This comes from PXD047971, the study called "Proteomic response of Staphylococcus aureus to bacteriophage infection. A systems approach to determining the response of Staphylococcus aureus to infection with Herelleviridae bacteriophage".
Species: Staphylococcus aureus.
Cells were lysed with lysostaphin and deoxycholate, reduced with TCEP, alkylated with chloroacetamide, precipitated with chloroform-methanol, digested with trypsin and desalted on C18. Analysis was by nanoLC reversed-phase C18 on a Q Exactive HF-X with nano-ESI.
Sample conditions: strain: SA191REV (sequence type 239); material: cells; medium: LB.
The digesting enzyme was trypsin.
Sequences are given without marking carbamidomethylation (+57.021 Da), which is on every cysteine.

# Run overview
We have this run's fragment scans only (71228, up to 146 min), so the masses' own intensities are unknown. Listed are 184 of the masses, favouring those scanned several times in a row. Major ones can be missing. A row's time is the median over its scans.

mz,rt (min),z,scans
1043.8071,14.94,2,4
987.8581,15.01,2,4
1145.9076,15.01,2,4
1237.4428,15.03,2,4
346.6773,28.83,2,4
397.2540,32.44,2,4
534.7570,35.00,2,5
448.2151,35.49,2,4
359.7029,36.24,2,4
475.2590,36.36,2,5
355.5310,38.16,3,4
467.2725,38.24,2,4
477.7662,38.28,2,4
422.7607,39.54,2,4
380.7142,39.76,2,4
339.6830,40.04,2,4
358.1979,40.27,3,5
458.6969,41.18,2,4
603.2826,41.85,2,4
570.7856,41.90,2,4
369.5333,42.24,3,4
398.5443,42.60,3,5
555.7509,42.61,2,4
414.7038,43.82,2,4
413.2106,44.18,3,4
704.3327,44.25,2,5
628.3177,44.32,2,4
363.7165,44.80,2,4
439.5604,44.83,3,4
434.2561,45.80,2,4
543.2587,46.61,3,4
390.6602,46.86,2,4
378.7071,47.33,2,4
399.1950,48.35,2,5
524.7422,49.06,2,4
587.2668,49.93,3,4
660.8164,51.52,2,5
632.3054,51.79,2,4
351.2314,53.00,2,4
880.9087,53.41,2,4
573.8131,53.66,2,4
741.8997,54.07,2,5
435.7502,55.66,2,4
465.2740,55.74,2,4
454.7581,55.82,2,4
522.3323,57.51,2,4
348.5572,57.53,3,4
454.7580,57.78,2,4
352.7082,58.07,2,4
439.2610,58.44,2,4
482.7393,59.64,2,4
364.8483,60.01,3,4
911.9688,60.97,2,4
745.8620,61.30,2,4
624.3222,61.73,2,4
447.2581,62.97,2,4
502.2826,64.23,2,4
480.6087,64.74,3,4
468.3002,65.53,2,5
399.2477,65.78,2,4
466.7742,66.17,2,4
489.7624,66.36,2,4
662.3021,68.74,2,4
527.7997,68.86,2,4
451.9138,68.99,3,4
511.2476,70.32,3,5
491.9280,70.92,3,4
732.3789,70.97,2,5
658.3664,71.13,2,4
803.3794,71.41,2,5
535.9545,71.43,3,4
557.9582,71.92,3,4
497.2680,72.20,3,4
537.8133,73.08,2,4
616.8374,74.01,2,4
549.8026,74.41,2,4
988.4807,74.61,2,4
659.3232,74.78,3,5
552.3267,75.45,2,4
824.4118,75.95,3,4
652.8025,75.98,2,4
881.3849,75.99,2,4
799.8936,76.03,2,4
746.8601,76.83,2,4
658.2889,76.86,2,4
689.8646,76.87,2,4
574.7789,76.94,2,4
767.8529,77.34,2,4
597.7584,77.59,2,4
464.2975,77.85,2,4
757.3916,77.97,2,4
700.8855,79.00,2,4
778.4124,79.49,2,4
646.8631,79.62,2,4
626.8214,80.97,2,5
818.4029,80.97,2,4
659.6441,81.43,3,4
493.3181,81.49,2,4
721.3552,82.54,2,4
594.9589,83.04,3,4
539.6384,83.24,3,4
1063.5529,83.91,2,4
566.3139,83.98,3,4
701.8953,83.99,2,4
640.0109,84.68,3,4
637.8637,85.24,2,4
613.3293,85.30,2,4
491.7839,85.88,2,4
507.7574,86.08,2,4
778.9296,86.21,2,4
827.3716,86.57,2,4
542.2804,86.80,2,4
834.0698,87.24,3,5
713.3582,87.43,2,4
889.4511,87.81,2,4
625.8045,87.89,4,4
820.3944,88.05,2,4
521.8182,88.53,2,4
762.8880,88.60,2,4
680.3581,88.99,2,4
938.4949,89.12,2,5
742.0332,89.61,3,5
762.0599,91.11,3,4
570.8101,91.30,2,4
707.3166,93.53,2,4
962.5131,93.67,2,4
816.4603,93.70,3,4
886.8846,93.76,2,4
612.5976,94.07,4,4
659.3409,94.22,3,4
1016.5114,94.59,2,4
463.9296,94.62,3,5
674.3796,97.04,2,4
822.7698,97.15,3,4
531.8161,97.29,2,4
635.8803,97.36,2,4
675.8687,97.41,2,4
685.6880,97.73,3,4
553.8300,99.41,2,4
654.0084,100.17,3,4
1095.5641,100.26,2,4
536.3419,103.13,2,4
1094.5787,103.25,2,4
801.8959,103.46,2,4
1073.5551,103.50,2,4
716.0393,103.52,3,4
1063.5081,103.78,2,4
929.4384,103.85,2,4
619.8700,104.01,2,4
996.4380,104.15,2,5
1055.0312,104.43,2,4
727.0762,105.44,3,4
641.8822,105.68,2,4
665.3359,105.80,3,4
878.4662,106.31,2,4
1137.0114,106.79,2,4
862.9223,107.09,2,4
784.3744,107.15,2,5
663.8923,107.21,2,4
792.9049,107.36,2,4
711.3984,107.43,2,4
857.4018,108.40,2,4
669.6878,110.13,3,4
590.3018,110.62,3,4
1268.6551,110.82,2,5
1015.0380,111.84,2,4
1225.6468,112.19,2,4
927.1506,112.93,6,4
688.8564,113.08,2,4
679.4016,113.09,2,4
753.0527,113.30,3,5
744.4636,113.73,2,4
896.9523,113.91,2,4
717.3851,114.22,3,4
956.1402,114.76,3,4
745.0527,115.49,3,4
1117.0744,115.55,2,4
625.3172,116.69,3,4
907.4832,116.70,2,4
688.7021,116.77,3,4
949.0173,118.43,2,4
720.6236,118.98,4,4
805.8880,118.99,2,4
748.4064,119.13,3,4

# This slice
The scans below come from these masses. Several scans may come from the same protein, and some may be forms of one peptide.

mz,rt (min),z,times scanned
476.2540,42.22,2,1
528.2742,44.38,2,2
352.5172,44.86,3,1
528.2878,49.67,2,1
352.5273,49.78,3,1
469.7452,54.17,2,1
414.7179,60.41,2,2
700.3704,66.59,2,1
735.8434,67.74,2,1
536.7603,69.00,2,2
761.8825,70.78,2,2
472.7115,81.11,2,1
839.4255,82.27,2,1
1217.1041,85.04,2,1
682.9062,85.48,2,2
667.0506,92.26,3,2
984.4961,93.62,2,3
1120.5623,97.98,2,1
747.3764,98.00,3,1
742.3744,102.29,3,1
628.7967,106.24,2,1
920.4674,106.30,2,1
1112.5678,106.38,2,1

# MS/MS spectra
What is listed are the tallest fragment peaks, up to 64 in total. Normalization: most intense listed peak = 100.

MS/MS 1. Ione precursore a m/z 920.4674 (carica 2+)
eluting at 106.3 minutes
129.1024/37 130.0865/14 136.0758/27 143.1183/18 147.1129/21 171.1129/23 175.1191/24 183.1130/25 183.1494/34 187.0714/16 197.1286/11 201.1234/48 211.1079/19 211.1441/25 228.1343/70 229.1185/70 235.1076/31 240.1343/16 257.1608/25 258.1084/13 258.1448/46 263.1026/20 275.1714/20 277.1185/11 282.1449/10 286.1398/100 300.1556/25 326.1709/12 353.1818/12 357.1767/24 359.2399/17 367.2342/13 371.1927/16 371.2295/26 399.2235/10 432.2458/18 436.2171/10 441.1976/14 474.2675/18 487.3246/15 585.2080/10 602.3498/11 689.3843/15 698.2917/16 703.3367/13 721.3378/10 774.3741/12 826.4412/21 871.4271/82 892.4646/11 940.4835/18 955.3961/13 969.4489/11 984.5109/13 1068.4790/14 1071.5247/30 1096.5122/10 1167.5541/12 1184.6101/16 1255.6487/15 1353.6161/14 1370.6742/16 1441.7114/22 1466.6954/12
Peptide: VEGLADALMNHSDLVQK
Estimated confidence: 0.99
Protein: Fe-S cluster assembly protein SufD (sufD, A0A6G4IRD7)
Identified fragments: {"286.14": "b3+", "229.12": "b2+", "201.12": "a2+", "258.14": "a3+", "129.10": "y1-H2O+", "1071.52": "y9+", "371.23": "a4+", "300.16": "int EGL", "257.16": "y2-H2O+", "357.18": "int GLAD", "1441.71": "y13+", "147.11": "y1+", "826.44": "y7+", "275.17": "y2+", "211.11": "b2-H2O+", "940.48": "y8+", "1184.61": "y10+", "1370.67": "y12+", "371.19": "int EGLA", "689.38": "y6+", "487.32": "y4+", "1255.65": "y11+", "130.09": "y1-NH3+", "1353.62": "b13+", "258.11": "int ADA", "774.37": "b15-H2O++", "1466.70": "b14+", "602.35": "y5+", "282.14": "int EGL-H2O", "399.22": "b4+"}

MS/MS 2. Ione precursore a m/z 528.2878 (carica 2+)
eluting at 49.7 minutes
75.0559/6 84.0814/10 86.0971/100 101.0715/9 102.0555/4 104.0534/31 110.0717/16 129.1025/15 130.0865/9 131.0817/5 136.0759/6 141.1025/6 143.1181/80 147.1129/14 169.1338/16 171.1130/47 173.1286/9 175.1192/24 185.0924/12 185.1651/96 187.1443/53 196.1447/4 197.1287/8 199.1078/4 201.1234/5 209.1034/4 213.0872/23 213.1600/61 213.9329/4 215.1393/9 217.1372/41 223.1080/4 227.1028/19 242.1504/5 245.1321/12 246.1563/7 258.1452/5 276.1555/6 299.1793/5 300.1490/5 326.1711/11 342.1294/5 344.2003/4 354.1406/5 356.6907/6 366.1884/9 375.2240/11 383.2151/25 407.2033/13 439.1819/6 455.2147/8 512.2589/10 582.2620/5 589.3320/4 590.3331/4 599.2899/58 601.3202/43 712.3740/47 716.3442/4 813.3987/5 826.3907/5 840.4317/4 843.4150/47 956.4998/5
Peptide: VLMLSEHAR
Estimated confidence: 0.99
Protein: Fe-S cluster assembly protein SufD (sufD, A0A6G4IRD7)
Identified fragments: {"86.10": "imm(L/I)", "185.17": "a2+", "213.16": "b2+", "599.29": "y5+", "843.42": "y7+", "712.37": "y6+", "217.14": "int LM-CO", "104.05": "imm(M)", "383.22": "y3+", "175.12": "y1+", "110.07": "imm(H)", "245.13": "int LM", "512.26": "y4+", "366.19": "y3-NH3+", "173.13": "int LS-CO", "246.16": "y2+", "356.69": "y6++", "826.39": "y7-NH3+", "201.12": "int LS", "354.14": "int SEH", "956.50": "y8+", "582.26": "y5-NH3+", "300.15": "y5++", "209.10": "int HA", "344.20": "b3+", "102.06": "imm(E)"}

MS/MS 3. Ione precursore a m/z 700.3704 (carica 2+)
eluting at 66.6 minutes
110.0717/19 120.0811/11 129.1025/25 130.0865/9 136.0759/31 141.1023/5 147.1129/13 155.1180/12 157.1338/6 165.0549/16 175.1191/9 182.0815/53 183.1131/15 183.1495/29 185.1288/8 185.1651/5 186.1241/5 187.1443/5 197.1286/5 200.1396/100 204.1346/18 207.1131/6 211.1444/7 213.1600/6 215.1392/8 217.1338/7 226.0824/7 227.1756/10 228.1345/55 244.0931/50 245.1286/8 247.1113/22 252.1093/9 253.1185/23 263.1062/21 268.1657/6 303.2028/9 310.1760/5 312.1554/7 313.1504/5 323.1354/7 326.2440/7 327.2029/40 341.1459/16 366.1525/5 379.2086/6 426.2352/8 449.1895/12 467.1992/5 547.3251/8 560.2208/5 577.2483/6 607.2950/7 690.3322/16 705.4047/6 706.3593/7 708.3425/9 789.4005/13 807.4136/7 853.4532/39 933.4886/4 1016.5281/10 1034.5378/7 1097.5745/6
Peptide: NLVIQHNNTIAY
Estimated confidence: 0.99
Protein: Fe-S cluster assembly protein SufD (sufD, A0A6G4IRD7)
Identified fragments: {"200.14": "a2+", "228.13": "b2+", "182.08": "y1+", "327.20": "b3+", "136.08": "imm(Y)", "253.12": "y2+", "110.07": "imm(H)", "1016.53": "b9-H2O+", "326.24": "int LVI", "1034.54": "b9+", "379.21": "int IQH", "705.40": "b6+", "467.20": "int HNNT", "366.15": "int HNN", "310.18": "b3-NH3+", "933.49": "b8+"}

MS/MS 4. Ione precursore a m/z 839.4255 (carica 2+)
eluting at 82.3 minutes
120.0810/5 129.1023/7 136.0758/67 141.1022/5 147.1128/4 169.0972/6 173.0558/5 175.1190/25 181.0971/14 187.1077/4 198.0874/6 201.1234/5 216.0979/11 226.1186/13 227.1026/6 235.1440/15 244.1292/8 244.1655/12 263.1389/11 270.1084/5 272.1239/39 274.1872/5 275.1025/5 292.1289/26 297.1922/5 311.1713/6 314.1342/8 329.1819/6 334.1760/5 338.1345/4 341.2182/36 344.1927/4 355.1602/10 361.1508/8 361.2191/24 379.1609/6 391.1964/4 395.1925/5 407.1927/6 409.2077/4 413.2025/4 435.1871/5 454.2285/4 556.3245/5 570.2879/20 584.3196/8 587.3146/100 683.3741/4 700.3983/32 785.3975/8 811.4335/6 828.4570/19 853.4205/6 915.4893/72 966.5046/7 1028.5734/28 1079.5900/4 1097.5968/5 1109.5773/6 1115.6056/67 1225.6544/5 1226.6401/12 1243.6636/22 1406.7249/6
Peptide: GDVYQSLSQLPESVR
Estimated confidence: 0.99
Protein: Fe-S cluster assembly protein SufD (sufD, A0A6G4IRD7)
Identified fragments: {"587.31": "y5+", "915.49": "y8+", "136.08": "imm(Y)", "1115.61": "y10+", "272.12": "b3+", "700.40": "y6+", "1028.57": "y9+", "292.13": "int YQ", "175.12": "y1+", "361.22": "y3+", "1243.66": "y11+", "570.29": "y5-NH3+", "828.46": "y7+", "235.14": "int VY-CO", "1226.64": "y11-NH3+", "263.14": "int VY", "216.10": "int QS", "314.13": "int PES", "244.13": "a3+", "361.15": "int YQS-H2O", "407.19": "a4+", "227.10": "int PE", "329.18": "int QSL", "169.10": "int SV-H2O", "1406.72": "y12+", "811.43": "y7-NH3+", "198.09": "int QS-H2O", "311.17": "int QSL-H2O", "379.16": "int YQS", "435.19": "b4+", "1225.65": "y11-H2O+", "201.12": "int SL", "274.19": "y2+", "173.06": "b2+", "1097.60": "y10-H2O+", "187.11": "int SV", "683.37": "y6-NH3+", "344.19": "y3-NH3+", "391.20": "int VYQ", "413.20": "int PESV"}

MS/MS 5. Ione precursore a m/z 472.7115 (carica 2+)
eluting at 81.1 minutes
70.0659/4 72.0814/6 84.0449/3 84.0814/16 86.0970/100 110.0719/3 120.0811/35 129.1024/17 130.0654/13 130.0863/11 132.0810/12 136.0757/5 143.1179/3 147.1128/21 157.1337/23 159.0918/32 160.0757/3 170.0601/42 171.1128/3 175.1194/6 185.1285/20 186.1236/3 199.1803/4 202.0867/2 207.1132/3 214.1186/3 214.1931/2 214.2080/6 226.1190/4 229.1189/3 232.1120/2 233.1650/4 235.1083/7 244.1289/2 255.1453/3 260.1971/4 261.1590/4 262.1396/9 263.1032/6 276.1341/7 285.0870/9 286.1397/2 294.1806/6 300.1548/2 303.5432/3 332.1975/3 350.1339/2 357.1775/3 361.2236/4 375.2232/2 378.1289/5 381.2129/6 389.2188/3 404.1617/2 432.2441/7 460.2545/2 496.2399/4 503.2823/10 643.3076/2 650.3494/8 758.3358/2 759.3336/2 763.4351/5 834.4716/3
Peptide: WDFDSFK
Estimated confidence: 0.99
Protein: Fe-S cluster assembly protein SufD (sufD, A0A6G4IRD7)
Identified fragments: {"120.08": "imm(F)", "159.09": "imm(W)", "147.11": "y1+", "129.10": "y1-H2O+", "84.08": "imm(K-NH3)", "130.09": "y1-NH3+", "381.21": "y3+", "294.18": "y2+", "378.13": "int DFD", "496.24": "y4+", "643.31": "y5+", "350.13": "int FDS", "758.34": "y6+"}

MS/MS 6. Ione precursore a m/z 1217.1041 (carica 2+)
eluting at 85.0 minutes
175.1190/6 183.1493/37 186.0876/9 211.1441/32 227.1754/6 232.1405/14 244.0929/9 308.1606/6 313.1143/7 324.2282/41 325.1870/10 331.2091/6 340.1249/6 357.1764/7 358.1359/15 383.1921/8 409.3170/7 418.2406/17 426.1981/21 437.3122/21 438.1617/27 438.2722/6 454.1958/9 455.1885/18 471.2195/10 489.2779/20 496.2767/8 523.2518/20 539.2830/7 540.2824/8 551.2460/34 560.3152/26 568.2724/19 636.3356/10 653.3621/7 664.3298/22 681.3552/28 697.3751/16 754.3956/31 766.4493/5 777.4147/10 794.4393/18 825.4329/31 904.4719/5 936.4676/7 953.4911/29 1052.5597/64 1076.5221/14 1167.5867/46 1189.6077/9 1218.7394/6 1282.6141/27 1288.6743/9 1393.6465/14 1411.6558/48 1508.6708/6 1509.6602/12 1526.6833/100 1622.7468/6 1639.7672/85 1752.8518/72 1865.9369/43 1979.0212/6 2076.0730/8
Peptide: GDANPILLIDEDDVQAGHAASVGR
Estimated confidence: 0.99
Protein: Fe-S cluster assembly protein SufD (sufD, A0A6G4IRD7)
Identified fragments: {"1526.68": "y15+", "1639.77": "y16+", "1752.85": "y17+", "1052.56": "y11+", "1411.66": "y14+", "1167.59": "y12+", "1865.94": "y18+", "324.23": "int PIL", "183.15": "int PI-CO", "551.25": "b6-NH3+", "211.14": "int PI", "754.40": "y8+", "825.43": "y9+", "953.49": "y10+", "681.36": "b7+", "438.16": "b5-NH3+", "1282.61": "y13+", "560.32": "y6+", "664.33": "b7-NH3+", "437.31": "int PILL", "489.28": "y5+", "568.27": "b6+", "455.19": "b5+", "794.44": "b8+", "418.24": "y4+", "697.38": "y7+", "358.14": "b4+", "1393.65": "y14-H2O+", "232.14": "y2+", "1509.66": "y15-NH3+", "325.19": "int NPI", "777.41": "b8-NH3+", "244.09": "b3+", "186.09": "int AN", "2076.07": "y20+", "936.47": "y10-NH3+", "653.36": "a7+", "340.12": "b4-H2O+", "1622.75": "y16-NH3+", "227.18": "int IL", "1508.67": "y15-H2O+", "438.27": "int NPIL", "1979.02": "y19+", "175.12": "y1+", "331.21": "y3+", "766.45": "a8+"}

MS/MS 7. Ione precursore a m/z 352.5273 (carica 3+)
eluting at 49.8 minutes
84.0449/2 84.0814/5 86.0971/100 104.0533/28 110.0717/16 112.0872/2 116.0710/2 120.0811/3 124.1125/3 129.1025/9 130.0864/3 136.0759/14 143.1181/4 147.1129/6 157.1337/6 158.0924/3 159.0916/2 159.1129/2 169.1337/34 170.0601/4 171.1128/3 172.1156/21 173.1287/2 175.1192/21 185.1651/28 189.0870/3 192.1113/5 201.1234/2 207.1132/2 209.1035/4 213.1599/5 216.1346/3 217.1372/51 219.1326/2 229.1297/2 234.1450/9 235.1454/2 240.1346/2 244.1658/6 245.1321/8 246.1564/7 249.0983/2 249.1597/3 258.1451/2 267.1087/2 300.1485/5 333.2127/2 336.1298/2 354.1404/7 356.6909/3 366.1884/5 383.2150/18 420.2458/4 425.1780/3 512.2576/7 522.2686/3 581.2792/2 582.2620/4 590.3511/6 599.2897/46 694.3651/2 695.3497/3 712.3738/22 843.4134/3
Same neutral mass as scan 2, in a different charge state and at about the same time. Recurring here: that scan's y2+, y3+, y4+, y5+, y5++, y6+, y6++ and y7+.
Peptide: VLMLSEHAR
Estimated confidence: 0.99
Protein: Fe-S cluster assembly protein SufD (sufD, A0A6G4IRD7)
Identified fragments: {"86.10": "imm(L/I)", "217.14": "int LM-CO", "599.29": "y5+", "185.17": "a2+", "104.05": "imm(M)", "712.37": "y6+", "175.12": "y1+", "383.22": "y3+", "110.07": "imm(H)", "245.13": "int LM", "246.16": "y2+", "512.26": "y4+", "354.14": "int SEH", "300.15": "y5++", "192.11": "y3++", "366.19": "y3-NH3+", "213.16": "b2+", "209.10": "int HA", "582.26": "y5-NH3+", "356.69": "y6++", "843.41": "y7+", "695.35": "y6-NH3+", "158.09": "y1-NH3+", "425.18": "int SEHA", "201.12": "int LS", "173.13": "int LS-CO", "336.13": "int SEH-H2O", "581.28": "y5-H2O+", "249.10": "int EH-H2O", "84.04": "imm(E-H2O)", "112.09": "imm(R-NH3)", "267.11": "int EH", "694.37": "y6-H2O+", "229.13": "y2-NH3+"}

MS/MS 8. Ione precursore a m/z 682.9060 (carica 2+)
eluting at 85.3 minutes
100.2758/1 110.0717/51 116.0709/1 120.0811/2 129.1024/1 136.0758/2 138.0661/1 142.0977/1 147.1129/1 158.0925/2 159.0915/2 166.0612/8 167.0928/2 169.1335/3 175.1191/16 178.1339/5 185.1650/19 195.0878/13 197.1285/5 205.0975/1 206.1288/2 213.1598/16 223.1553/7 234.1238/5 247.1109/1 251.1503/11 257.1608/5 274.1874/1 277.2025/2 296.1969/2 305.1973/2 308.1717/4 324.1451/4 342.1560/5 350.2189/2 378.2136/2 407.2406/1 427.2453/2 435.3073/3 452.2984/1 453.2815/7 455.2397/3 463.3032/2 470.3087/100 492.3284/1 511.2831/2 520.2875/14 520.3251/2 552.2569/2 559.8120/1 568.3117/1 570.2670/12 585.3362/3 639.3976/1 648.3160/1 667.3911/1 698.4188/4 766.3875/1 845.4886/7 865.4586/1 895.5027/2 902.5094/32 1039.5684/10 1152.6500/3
Peptide: LVIHGFLDPVVR
Estimated confidence: 0.99
Protein: Fe-S cluster assembly protein SufD (sufD, A0A6G4IRD7)
Identified fragments: {"470.31": "y4+", "110.07": "imm(H)", "902.51": "y8+", "185.17": "a2+", "213.16": "b2+", "175.12": "y1+", "520.29": "y9++", "195.09": "int HG", "251.15": "int IH", "1039.57": "y9+", "845.49": "y7+", "223.16": "int IH-CO", "453.28": "y4-NH3+", "257.16": "y2-NH3+", "342.16": "int HGF", "197.13": "int PV", "698.42": "y6+", "308.17": "int IHG", "455.24": "int IHGF", "435.31": "a4+", "169.13": "int PV-CO", "1152.65": "y10+", "585.34": "y5+", "895.50": "b8+", "120.08": "imm(F)", "296.20": "int PVV", "350.22": "int VIH", "463.30": "b4+", "167.09": "int HG-CO", "158.09": "y1-NH3+", "520.33": "b5+", "511.28": "y9-H2O++", "568.31": "y5-NH3+", "274.19": "y2+", "667.39": "b6+", "452.30": "y4-H2O+", "407.24": "int VIHG", "492.33": "a5+", "639.40": "a6+", "205.10": "int GF"}

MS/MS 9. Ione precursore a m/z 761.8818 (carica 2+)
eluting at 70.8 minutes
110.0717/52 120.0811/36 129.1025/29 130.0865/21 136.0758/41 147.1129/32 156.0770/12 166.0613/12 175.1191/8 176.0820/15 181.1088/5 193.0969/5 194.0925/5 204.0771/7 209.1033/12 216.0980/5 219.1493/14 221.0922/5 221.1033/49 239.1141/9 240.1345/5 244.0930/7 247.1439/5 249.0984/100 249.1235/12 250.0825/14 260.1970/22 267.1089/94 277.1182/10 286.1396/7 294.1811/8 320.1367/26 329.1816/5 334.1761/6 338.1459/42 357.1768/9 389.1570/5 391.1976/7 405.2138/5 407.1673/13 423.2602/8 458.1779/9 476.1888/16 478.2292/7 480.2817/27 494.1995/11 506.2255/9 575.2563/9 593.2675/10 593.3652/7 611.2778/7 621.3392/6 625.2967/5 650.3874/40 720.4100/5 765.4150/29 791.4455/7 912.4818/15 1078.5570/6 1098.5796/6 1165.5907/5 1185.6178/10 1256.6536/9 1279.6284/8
Peptide: EHASSVFN[+0.9840]GIGYIK
Estimated confidence: 0.99
Protein: Fe-S cluster assembly protein SufD (sufD, A0A6G4IRD7)
Identified fragments: {"249.10": "b2-H2O+", "267.11": "b2+", "110.07": "imm(H)", "338.15": "b3+", "136.08": "imm(Y)", "650.39": "y6+", "120.08": "imm(F)", "147.11": "y1+", "129.10": "y1-H2O+", "765.42": "y7+", "480.28": "y4+", "320.14": "b3-H2O+", "260.20": "y2+", "130.09": "y1-NH3+", "912.48": "y8+", "219.15": "int VF-CO", "407.17": "b4-H2O+", "209.10": "int HA", "494.20": "b5-H2O+", "1185.62": "y11+", "593.27": "b6-H2O+", "1256.65": "y12+", "239.11": "a2+", "423.26": "y3+", "593.37": "y5+", "611.28": "b6+", "286.14": "int N[+0.9840]GI", "391.20": "int GIGY", "334.18": "int SVF", "1098.58": "y10+", "193.10": "int GY-CO", "181.11": "int HA-CO", "247.14": "int VF", "221.09": "int GY"}

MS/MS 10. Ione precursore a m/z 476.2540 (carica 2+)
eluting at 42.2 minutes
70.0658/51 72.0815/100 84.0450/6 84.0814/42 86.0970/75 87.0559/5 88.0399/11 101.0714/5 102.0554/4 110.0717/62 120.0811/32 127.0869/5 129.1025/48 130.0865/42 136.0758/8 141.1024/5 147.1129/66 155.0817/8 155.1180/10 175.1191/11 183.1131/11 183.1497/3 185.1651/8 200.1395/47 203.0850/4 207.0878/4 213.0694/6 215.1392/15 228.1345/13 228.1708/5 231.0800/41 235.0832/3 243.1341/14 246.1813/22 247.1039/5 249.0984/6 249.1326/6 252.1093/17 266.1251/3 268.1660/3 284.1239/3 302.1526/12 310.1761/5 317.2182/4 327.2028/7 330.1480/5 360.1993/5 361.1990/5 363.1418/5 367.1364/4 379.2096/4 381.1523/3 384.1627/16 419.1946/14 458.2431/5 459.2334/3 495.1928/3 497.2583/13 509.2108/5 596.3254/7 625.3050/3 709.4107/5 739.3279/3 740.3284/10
Peptide: no reliable match

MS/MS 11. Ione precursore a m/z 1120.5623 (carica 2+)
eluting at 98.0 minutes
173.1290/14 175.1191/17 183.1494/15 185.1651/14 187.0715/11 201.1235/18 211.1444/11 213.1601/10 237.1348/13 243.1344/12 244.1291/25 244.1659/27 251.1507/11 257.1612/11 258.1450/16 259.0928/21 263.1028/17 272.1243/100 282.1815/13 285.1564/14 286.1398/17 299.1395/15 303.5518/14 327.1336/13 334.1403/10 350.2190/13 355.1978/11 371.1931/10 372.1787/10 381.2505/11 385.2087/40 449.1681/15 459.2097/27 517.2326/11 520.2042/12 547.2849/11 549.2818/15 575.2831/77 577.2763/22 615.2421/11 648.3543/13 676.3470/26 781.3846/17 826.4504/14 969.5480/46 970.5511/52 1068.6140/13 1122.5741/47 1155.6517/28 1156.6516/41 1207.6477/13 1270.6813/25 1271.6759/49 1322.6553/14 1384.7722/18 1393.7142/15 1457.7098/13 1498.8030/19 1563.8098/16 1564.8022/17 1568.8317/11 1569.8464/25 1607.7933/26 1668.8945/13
Peptide: DGVIVEGLADALM[+15.9949]NHSDLVQK
Estimated confidence: 0.60
Protein: Fe-S cluster assembly protein SufD (sufD, A0A6G4IRD7), if the peptide is right
Identified fragments: {"272.12": "b3+", "385.21": "b4+", "244.13": "a3+", "1564.80": "y15-CH4SO+ 13C", "1563.81": "y15-CH4SO+", "258.15": "y2-NH3+", "1393.71": "y13-CH4SO+", "826.45": "y7+", "1207.65": "y11-CH4SO+", "1457.71": "y13+", "257.16": "y2-H2O+"}

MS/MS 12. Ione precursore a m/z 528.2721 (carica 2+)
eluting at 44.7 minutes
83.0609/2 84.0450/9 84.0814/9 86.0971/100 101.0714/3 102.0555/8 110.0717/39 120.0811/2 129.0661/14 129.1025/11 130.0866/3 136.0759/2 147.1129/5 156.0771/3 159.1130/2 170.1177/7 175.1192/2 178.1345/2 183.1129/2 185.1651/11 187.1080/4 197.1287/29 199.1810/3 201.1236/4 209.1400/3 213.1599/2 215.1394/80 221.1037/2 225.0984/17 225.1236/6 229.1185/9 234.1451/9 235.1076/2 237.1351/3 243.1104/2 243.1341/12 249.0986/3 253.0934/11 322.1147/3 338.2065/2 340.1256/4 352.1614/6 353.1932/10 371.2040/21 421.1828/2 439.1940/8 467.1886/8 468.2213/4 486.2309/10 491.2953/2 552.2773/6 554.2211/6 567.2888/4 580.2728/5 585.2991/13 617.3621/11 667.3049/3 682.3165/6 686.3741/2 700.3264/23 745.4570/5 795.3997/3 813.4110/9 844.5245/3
Peptide: EIIDVDHSK
Estimated confidence: 0.99
Protein: Fe-S cluster assembly protein SufD (sufD, A0A6G4IRD7)
Identified fragments: {"86.10": "imm(L/I)", "215.14": "a2+", "110.07": "imm(H)", "700.33": "y6+", "371.20": "y3+", "225.10": "int HS", "585.30": "y5+", "243.13": "b2+", "253.09": "int DH", "129.10": "y1-H2O+", "353.19": "y3-H2O+", "486.23": "y4+", "229.12": "int ID", "84.05": "imm(E-H2O)", "813.41": "y7+", "84.08": "imm(K-NH3)", "234.15": "y2+", "102.06": "a1+", "439.19": "int VDHS", "467.19": "int DVDH", "682.32": "y6-H2O+", "352.16": "int VDH", "225.12": "b2-H2O+", "147.11": "y1+", "567.29": "y5-H2O+", "201.12": "int ID-CO", "340.13": "int DHS", "468.22": "y4-H2O+", "130.09": "y1-NH3+", "795.40": "y7-H2O+", "322.11": "int DHS-H2O", "235.11": "y4-NH3++", "338.21": "b3-H2O+"}

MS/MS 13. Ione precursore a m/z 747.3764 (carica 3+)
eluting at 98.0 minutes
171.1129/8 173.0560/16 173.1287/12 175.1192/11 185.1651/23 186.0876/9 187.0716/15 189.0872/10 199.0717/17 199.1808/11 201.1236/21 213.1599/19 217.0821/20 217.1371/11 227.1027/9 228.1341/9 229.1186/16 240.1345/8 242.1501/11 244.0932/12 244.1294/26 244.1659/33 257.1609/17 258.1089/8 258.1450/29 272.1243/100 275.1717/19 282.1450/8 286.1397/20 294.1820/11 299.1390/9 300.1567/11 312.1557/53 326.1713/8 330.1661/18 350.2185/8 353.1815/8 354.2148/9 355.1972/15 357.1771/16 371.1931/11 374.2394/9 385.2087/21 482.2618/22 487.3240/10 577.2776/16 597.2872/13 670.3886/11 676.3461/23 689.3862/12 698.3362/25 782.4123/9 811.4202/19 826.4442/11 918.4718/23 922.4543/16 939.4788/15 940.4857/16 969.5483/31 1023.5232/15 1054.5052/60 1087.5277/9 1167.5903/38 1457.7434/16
Against scan 1, this peptide measures about 400.19 Da heavier. Shared peaks include scan 1's y2+, y4+, y6+, y7+ and y8+.
Peptide: DGVIVEGLADALM[+15.9949]NHSDLVQK
Estimated confidence: 0.99
Protein: Fe-S cluster assembly protein SufD (sufD, A0A6G4IRD7)
Identified fragments: {"272.12": "b3+", "244.17": "y4++", "258.15": "y2-NH3+", "244.13": "a3+", "385.21": "b4+", "286.14": "int VEG", "275.17": "y2+", "257.16": "y2-H2O+", "173.06": "b2+", "357.18": "int GLAD", "940.49": "y8+", "1023.52": "y9-CH4SO+", "689.39": "y6+", "300.16": "int EGL", "826.44": "y7+", "242.15": "int GLA", "371.19": "int EGLA", "487.32": "y4+", "1087.53": "y9+", "374.24": "y3+", "282.15": "int EGL-H2O", "258.11": "int ADA"}

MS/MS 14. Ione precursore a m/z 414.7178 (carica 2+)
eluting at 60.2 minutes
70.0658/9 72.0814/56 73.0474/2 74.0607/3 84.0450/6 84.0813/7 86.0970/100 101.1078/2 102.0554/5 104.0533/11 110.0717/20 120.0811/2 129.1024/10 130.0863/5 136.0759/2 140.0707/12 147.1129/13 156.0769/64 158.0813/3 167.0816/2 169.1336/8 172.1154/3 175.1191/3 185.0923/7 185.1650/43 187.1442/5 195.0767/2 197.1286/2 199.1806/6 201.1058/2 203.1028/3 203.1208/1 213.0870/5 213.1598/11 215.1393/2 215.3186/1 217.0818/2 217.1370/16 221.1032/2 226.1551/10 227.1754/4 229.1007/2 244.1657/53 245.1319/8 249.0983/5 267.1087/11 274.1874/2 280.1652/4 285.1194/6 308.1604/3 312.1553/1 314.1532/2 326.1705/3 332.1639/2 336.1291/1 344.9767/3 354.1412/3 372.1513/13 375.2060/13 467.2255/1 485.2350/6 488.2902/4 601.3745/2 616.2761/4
Relative to scan 7, this peptide measures about 227.14 Da lighter. Recurring here: that scan's b2+. Moved by the same mass: that scan's y3+ to 156.08 (y1+ here), y4+ to 285.12 (y2+ here), y5+ to 372.15 (y3+ here), y6+ to 485.24 (y4+ here), y7+ to 616.28 (y5+ here).
Peptide: VLMLSEH
Estimated confidence: 0.95
Protein: Fe-S cluster assembly protein SufD (sufD, A0A6G4IRD7)
Identified fragments: {"86.10": "imm(L/I)", "156.08": "y1+", "72.08": "imm(V)", "185.17": "a2+", "110.07": "imm(H)", "217.14": "int LM-CO", "372.15": "y3+", "213.16": "b2+", "104.05": "imm(M)", "267.11": "y2-H2O+", "245.13": "int LM", "84.05": "imm(E-H2O)", "485.24": "y4+", "285.12": "y2+", "102.06": "imm(E)", "616.28": "y5+", "354.14": "y3-H2O+", "314.15": "int MLS-H2O", "332.16": "int MLS", "217.08": "int SE", "467.23": "y4-H2O+"}

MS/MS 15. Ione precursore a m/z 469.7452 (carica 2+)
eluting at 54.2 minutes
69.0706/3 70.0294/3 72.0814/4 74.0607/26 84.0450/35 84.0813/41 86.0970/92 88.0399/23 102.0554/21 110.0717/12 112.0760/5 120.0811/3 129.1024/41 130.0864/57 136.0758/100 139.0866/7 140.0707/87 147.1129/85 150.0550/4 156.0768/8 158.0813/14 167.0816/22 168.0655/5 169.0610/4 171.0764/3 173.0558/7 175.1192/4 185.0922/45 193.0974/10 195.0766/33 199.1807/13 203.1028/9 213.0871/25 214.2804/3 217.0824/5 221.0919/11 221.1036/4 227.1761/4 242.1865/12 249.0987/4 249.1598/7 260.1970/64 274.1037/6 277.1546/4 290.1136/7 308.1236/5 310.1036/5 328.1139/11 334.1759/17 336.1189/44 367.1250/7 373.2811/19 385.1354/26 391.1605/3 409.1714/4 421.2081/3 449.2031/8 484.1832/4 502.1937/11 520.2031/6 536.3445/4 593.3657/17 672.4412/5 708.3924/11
Peptide: ETDGYILK
Estimated confidence: 0.99
Protein: Fe-S cluster assembly protein SufD (sufD, A0A6G4IRD7)
Identified fragments: {"136.08": "imm(Y)", "86.10": "imm(L/I)", "147.11": "y1+", "260.20": "y2+", "130.09": "y1-NH3+", "336.12": "int DGY", "84.08": "imm(K-NH3)", "129.10": "y1-H2O+", "84.05": "imm(E-H2O)", "385.14": "b4-H2O+", "74.06": "imm(T)", "213.09": "b2-H2O+", "88.04": "imm(D)", "102.06": "a1+", "373.28": "y3+", "334.18": "int GYI", "593.37": "y5+", "199.18": "int IL-CO", "242.19": "y2-H2O+", "328.11": "b3-H2O+", "221.09": "int GY", "708.39": "y6+", "193.10": "int GY-CO", "203.10": "a2+", "449.20": "int DGYI", "249.16": "int YI-CO", "173.06": "int DG", "274.10": "int TDG", "217.08": "int TD", "277.15": "int YI", "227.18": "int IL", "536.34": "y4+"}

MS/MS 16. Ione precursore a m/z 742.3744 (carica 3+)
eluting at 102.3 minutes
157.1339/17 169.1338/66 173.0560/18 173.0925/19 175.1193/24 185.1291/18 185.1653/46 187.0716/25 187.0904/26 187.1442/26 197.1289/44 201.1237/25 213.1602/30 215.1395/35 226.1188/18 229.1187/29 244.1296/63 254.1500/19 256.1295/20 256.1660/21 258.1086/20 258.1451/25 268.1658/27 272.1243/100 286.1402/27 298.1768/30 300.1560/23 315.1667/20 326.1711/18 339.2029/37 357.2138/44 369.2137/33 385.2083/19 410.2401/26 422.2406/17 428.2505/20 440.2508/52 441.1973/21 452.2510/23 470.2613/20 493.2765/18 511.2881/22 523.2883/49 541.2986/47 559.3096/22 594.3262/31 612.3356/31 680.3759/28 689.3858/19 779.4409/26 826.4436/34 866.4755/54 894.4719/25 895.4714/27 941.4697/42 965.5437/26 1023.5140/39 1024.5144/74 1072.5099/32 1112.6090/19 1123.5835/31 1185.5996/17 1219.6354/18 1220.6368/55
Against scan 13, the neutral mass is about 15.01 Da lighter. Shared peaks include scan 13's b2+, b3+, b4+, y6+ and y7+. Moved by the same mass: that scan's y9+ to 1072.51.
Peptide: DGVIVEGLADALMN[+0.9840]HSDLVQK
Estimated confidence: 0.90
Protein: Fe-S cluster assembly protein SufD (sufD, A0A6G4IRD7)
Identified fragments: {"272.12": "b3+", "244.13": "a3+", "357.21": "y3-NH3+", "941.47": "y8+", "826.44": "y7+", "1072.51": "y9+", "286.14": "int VEG", "258.15": "y2-NH3+", "300.16": "int EGL", "258.11": "int ADA", "689.39": "y6+", "385.21": "b4+", "173.06": "b2+", "1185.60": "y10+"}

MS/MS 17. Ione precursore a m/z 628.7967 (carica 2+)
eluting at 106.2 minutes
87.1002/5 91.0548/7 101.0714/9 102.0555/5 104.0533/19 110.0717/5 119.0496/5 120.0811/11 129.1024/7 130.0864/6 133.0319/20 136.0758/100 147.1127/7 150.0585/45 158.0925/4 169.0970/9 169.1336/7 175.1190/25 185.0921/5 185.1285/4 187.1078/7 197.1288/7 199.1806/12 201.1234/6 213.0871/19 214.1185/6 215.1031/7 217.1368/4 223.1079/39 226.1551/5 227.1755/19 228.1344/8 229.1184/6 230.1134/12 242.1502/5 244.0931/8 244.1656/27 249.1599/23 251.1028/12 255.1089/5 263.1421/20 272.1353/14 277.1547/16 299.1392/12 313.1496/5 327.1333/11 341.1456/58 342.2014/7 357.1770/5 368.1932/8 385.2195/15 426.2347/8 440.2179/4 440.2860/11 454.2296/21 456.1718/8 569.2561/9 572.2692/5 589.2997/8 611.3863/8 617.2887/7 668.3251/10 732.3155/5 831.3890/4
Peptide: VDPDQLYYLM
Estimated confidence: 0.80
Protein: Fe-S cluster assembly protein SufD (sufD, A0A6G4IRD7), if the peptide is right
Identified fragments: {"136.08": "imm(Y)", "341.15": "int PDQ", "150.06": "y1+", "454.23": "int PDQL", "263.14": "y2+", "104.05": "imm(M)", "668.33": "b6+", "101.07": "imm(Q)", "456.17": "int DPDQ", "187.11": "a2+", "215.10": "b2+", "357.18": "int DQL", "831.39": "b7+", "440.22": "int LYY"}

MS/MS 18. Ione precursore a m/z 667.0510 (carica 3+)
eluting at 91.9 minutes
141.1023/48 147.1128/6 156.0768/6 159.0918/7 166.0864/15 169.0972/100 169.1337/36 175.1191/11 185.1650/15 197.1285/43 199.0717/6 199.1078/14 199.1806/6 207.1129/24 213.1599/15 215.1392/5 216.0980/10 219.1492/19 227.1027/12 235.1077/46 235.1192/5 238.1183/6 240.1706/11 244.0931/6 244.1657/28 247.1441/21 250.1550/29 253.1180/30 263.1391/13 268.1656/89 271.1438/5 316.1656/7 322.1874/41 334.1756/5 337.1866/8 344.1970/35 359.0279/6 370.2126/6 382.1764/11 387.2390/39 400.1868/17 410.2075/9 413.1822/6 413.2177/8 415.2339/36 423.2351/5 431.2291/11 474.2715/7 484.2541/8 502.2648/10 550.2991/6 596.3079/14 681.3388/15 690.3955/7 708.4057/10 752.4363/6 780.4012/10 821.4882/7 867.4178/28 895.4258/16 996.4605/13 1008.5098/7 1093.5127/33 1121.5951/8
Peptide: ITALHTALVNGGVFVYVPK
Estimated confidence: 0.90
Protein: Fe-S cluster assembly protein SufD (sufD, A0A6G4IRD7)
Identified fragments: {"268.17": "b3-H2O+", "197.13": "b2-H2O+", "244.17": "y2+", "708.41": "b7+", "821.49": "b8+", "690.40": "b7-H2O+", "147.11": "y1+", "752.44": "y6+", "215.14": "b2+"}

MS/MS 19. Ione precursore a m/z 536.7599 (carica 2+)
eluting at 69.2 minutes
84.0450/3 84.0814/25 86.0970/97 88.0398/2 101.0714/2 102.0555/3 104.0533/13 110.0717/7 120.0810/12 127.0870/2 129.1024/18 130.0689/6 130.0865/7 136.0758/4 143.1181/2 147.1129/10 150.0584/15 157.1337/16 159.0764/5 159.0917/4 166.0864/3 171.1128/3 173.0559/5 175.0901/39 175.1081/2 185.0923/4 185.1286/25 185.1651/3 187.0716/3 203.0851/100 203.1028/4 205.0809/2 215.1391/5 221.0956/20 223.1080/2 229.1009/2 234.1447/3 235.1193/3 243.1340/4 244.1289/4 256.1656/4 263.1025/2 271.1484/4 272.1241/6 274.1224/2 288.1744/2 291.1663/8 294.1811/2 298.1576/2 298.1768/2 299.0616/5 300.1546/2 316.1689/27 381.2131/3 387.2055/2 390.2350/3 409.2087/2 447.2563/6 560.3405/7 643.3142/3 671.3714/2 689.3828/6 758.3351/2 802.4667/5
Compared with scan 5, the neutral mass is about 128.10 Da heavier. Shared peaks include scan 5's y1+, y2+, y3+, y5+ and y6+.
Peptide: KWDFDSFK
Estimated confidence: 0.90
Protein: Fe-S cluster assembly protein SufD (sufD, A0A6G4IRD7)
Identified fragments: {"84.08": "imm(K-NH3)", "129.10": "y1-H2O+", "120.08": "imm(F)", "147.11": "y1+", "130.09": "y1-NH3+", "159.09": "imm(W)", "381.21": "y3+", "643.31": "y5+", "298.16": "b2-NH3+", "294.18": "y2+", "88.04": "imm(D)", "758.34": "y6+"}

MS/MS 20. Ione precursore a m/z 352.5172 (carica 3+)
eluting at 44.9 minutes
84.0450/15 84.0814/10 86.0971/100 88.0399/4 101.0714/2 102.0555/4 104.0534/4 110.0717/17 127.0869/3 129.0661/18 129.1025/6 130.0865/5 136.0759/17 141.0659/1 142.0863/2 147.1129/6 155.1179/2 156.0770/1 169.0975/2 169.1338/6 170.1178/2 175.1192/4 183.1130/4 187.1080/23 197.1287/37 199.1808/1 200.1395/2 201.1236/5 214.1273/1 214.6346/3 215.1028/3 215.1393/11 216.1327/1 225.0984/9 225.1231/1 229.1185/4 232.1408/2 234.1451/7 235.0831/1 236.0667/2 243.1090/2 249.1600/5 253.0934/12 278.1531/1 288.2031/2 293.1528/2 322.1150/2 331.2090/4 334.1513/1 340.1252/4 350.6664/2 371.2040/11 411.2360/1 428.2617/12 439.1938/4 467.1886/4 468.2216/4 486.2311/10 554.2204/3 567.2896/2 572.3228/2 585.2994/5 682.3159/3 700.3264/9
The same neutral mass as scan 12, at another charge and at about the same time. Shared peaks include scan 12's y1+, y2+, y3+, y4+, y5+ and y6+.
Peptide: EIIDVDHSK
Estimated confidence: 0.99
Protein: Fe-S cluster assembly protein SufD (sufD, A0A6G4IRD7)
Identified fragments: {"86.10": "imm(L/I)", "187.11": "int DV-CO", "110.07": "imm(H)", "84.05": "imm(E-H2O)", "253.09": "int DH", "371.20": "y3+", "215.14": "a2+", "486.23": "y4+", "84.08": "imm(K-NH3)", "700.33": "y6+", "225.10": "int HS", "234.15": "y2+", "129.10": "y1-H2O+", "147.11": "y1+", "201.12": "int ID-CO", "585.30": "y5+", "130.09": "y1-NH3+", "88.04": "imm(D)", "439.19": "int VDHS", "229.12": "int ID", "468.22": "y4-H2O+", "102.06": "a1+", "467.19": "int DVDH", "340.13": "int DHS", "682.32": "y6-H2O+", "215.10": "int DV", "293.15": "y5++", "322.12": "int DHS-H2O", "350.67": "y6++", "567.29": "y5-H2O+", "225.12": "b2-H2O+", "216.13": "y2-H2O+"}

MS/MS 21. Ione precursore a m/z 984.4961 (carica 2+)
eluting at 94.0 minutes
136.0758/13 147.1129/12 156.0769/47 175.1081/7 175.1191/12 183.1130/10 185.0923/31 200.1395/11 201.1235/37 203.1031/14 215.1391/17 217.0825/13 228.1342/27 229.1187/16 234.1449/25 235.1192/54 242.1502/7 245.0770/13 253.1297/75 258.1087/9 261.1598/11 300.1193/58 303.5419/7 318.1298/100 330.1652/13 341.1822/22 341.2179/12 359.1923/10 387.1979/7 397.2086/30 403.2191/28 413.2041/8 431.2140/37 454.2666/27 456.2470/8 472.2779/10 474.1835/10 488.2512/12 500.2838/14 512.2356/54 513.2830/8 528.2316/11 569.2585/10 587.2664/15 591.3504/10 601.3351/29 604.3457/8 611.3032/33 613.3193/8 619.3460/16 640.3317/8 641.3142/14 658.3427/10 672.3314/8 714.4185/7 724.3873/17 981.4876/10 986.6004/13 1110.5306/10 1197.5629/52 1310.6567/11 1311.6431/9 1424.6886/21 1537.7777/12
Peptide: TTDILNISEEQLVDYSK
Estimated confidence: 0.99
Protein: Fe-S cluster assembly protein SufD (sufD, A0A6G4IRD7)
Identified fragments: {"318.13": "b3+", "300.12": "b3-H2O+", "512.24": "y4+", "1197.56": "y10+", "201.12": "int IS", "431.21": "b4+", "611.30": "y5+", "185.09": "b2-H2O+", "397.21": "y3+", "403.22": "a4+", "228.13": "int LN", "234.14": "y2+", "1424.69": "y12+", "724.39": "y6+", "229.12": "int DI", "641.31": "b6-NH3+", "203.10": "b2+", "217.08": "int TD", "136.08": "imm(Y)", "330.17": "int TDI", "1537.78": "y13+", "341.22": "int ILN", "147.11": "y1+", "1310.66": "y11+", "200.14": "int LN-CO", "183.11": "int IS-H2O", "474.18": "int SEEQ", "981.49": "y8+", "1110.53": "y9+", "658.34": "b6+", "258.11": "int EQ", "413.20": "b4-H2O+", "640.33": "b6-H2O+", "456.25": "int DILN", "175.11": "a2+", "242.15": "int QL"}

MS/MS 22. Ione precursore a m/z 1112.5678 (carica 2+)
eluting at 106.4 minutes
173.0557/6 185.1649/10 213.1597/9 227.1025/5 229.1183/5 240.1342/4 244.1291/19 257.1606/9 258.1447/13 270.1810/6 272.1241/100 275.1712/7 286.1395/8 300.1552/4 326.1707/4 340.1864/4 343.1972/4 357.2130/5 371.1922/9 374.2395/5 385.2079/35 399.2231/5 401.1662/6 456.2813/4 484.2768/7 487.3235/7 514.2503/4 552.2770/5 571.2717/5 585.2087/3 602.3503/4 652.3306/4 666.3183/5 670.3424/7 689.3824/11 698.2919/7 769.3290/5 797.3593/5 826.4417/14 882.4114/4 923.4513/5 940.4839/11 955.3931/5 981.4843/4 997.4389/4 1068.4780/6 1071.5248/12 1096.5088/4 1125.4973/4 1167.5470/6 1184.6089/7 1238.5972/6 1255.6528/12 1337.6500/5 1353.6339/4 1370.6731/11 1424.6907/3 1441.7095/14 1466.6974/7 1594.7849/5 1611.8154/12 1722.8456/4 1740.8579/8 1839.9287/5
Against scan 16, the neutral mass is about 0.98 Da lighter. Recurring here: that scan's b2+, b3+, b4+, y6+ and y7+. Moved by the same mass: scan 16's y8+ to 940.48, y9+ to 1071.52, y10+ to 1184.61.
Peptide: DGVIVEGLADALMNHSDLVQK
Estimated confidence: 0.99
Protein: Fe-S cluster assembly protein SufD (sufD, A0A6G4IRD7)
Identified fragments: {"272.12": "b3+", "385.21": "b4+", "244.13": "a3+", "1441.71": "y13+", "826.44": "y7+", "258.14": "y2-NH3+", "1255.65": "y11+", "1611.82": "y15+", "1071.52": "y9+", "940.48": "y8+", "689.38": "y6+", "1370.67": "y12+", "185.16": "int VI-CO", "213.16": "int VI", "257.16": "y2-H2O+", "371.19": "int EGLA", "286.14": "int VEG", "1740.86": "y16+", "484.28": "b5+", "275.17": "y2+", "1184.61": "y10+", "487.32": "y4+", "670.34": "b7+", "173.06": "b2+", "270.18": "int GVI", "229.12": "int VE", "357.21": "y3-NH3+", "1839.93": "y17+", "923.45": "y8-NH3+", "374.24": "y3+", "1594.78": "y15-NH3+", "399.22": "int IVEG", "300.16": "int EGL", "602.35": "y5+", "1722.85": "y16-H2O+", "652.33": "b7-H2O+", "456.28": "a5+", "1424.69": "y13-NH3+"}

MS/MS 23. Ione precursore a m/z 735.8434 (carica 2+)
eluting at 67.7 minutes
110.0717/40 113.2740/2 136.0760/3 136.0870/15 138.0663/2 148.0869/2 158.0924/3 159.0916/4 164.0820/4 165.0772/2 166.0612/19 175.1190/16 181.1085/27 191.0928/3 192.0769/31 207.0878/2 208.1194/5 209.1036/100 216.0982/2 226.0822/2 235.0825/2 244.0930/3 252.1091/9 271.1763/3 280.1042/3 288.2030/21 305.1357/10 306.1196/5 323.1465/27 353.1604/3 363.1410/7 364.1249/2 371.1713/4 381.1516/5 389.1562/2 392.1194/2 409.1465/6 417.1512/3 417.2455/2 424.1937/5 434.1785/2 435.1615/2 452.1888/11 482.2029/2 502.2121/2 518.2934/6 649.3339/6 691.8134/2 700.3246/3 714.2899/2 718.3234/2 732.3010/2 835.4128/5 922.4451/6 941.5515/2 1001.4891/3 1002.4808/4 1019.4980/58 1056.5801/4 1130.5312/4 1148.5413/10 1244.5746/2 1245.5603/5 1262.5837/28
Peptide: AHNEPSWMTELR
Estimated confidence: 0.99
Protein: Fe-S cluster assembly protein SufD (sufD, A0A6G4IRD7)
Identified fragments: {"209.10": "b2+", "1019.50": "y8+", "110.07": "imm(H)", "1262.58": "y10+", "323.15": "b3+", "181.11": "a2+", "288.20": "y2+", "175.12": "y1+", "452.19": "b4+", "305.14": "b3-H2O+", "1148.54": "y9+", "252.11": "int HN", "363.14": "int HNE-H2O", "922.45": "y7+", "649.33": "y5+", "518.29": "y4+", "306.12": "b3-NH3+", "1245.56": "y10-NH3+", "381.15": "int HNE", "424.19": "a4+", "835.41": "y6+", "159.09": "imm(W)", "371.17": "int PSW", "1130.53": "y9-H2O+", "1002.48": "y8-NH3+", "271.18": "y2-NH3+", "353.16": "int PSW-H2O", "191.09": "b2-H2O+", "1001.49": "y8-H2O+", "244.09": "int NE", "158.09": "y1-NH3+", "700.32": "y11++", "435.16": "b4-NH3+", "226.08": "int NE-H2O", "417.25": "y3+", "691.81": "y11-NH3++", "434.18": "b4-H2O+", "502.21": "int PSWM", "1244.57": "y10-H2O+", "732.30": "int PSWMTE", "216.10": "int NE-CO"}

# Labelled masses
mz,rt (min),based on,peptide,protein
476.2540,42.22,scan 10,not assigned,-
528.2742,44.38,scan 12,EIIDVDHSK,sufD
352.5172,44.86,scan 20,EIIDVDHSK,sufD
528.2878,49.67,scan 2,VLMLSEHAR,sufD
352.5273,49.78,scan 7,VLMLSEHAR,sufD
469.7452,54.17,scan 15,ETDGYILK,sufD
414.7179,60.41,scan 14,VLMLSEH,sufD
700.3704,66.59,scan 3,NLVIQHNNTIAY,sufD
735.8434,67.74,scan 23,AHNEPSWMTELR,sufD
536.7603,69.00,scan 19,KWDFDSFK,sufD
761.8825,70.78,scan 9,EHASSVFN[+0.9840]GIGYIK,sufD
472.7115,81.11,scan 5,WDFDSFK,sufD
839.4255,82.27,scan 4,GDVYQSLSQLPESVR,sufD
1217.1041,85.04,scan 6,GDANPILLIDEDDVQAGHAASVGR,sufD
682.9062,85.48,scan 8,LVIHGFLDPVVR,sufD
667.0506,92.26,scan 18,ITALHTALVNGGVFVYVPK,sufD
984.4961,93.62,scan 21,TTDILNISEEQLVDYSK,sufD
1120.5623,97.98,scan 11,DGVIVEGLADALM[+15.9949]NHSDLVQK (uncertain),"sufD, if the peptide is right"
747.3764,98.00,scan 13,DGVIVEGLADALM[+15.9949]NHSDLVQK,sufD
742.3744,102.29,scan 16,DGVIVEGLADALMN[+0.9840]HSDLVQK,sufD
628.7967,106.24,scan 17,VDPDQLYYLM (uncertain),"sufD, if the peptide is right"
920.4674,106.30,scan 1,VEGLADALMNHSDLVQK,sufD
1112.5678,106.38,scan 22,DGVIVEGLADALMNHSDLVQK,sufD

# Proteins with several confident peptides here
- Scans 1, 2, 3, 4, 5, 6, 7, 8, 9, 12, 13, 14, 15, 16, 18, 19, 20, 21, 22 and 23: 16 peptides of Fe-S cluster assembly protein SufD (sufD, A0A6G4IRD7). These scans cover residues 2-30, 52-59, 65-100, 110-130, 144-162, 309-316, 322-335, 349-381 and 403-414 of its 435 residues. Scans 11 and 17 may belong here too.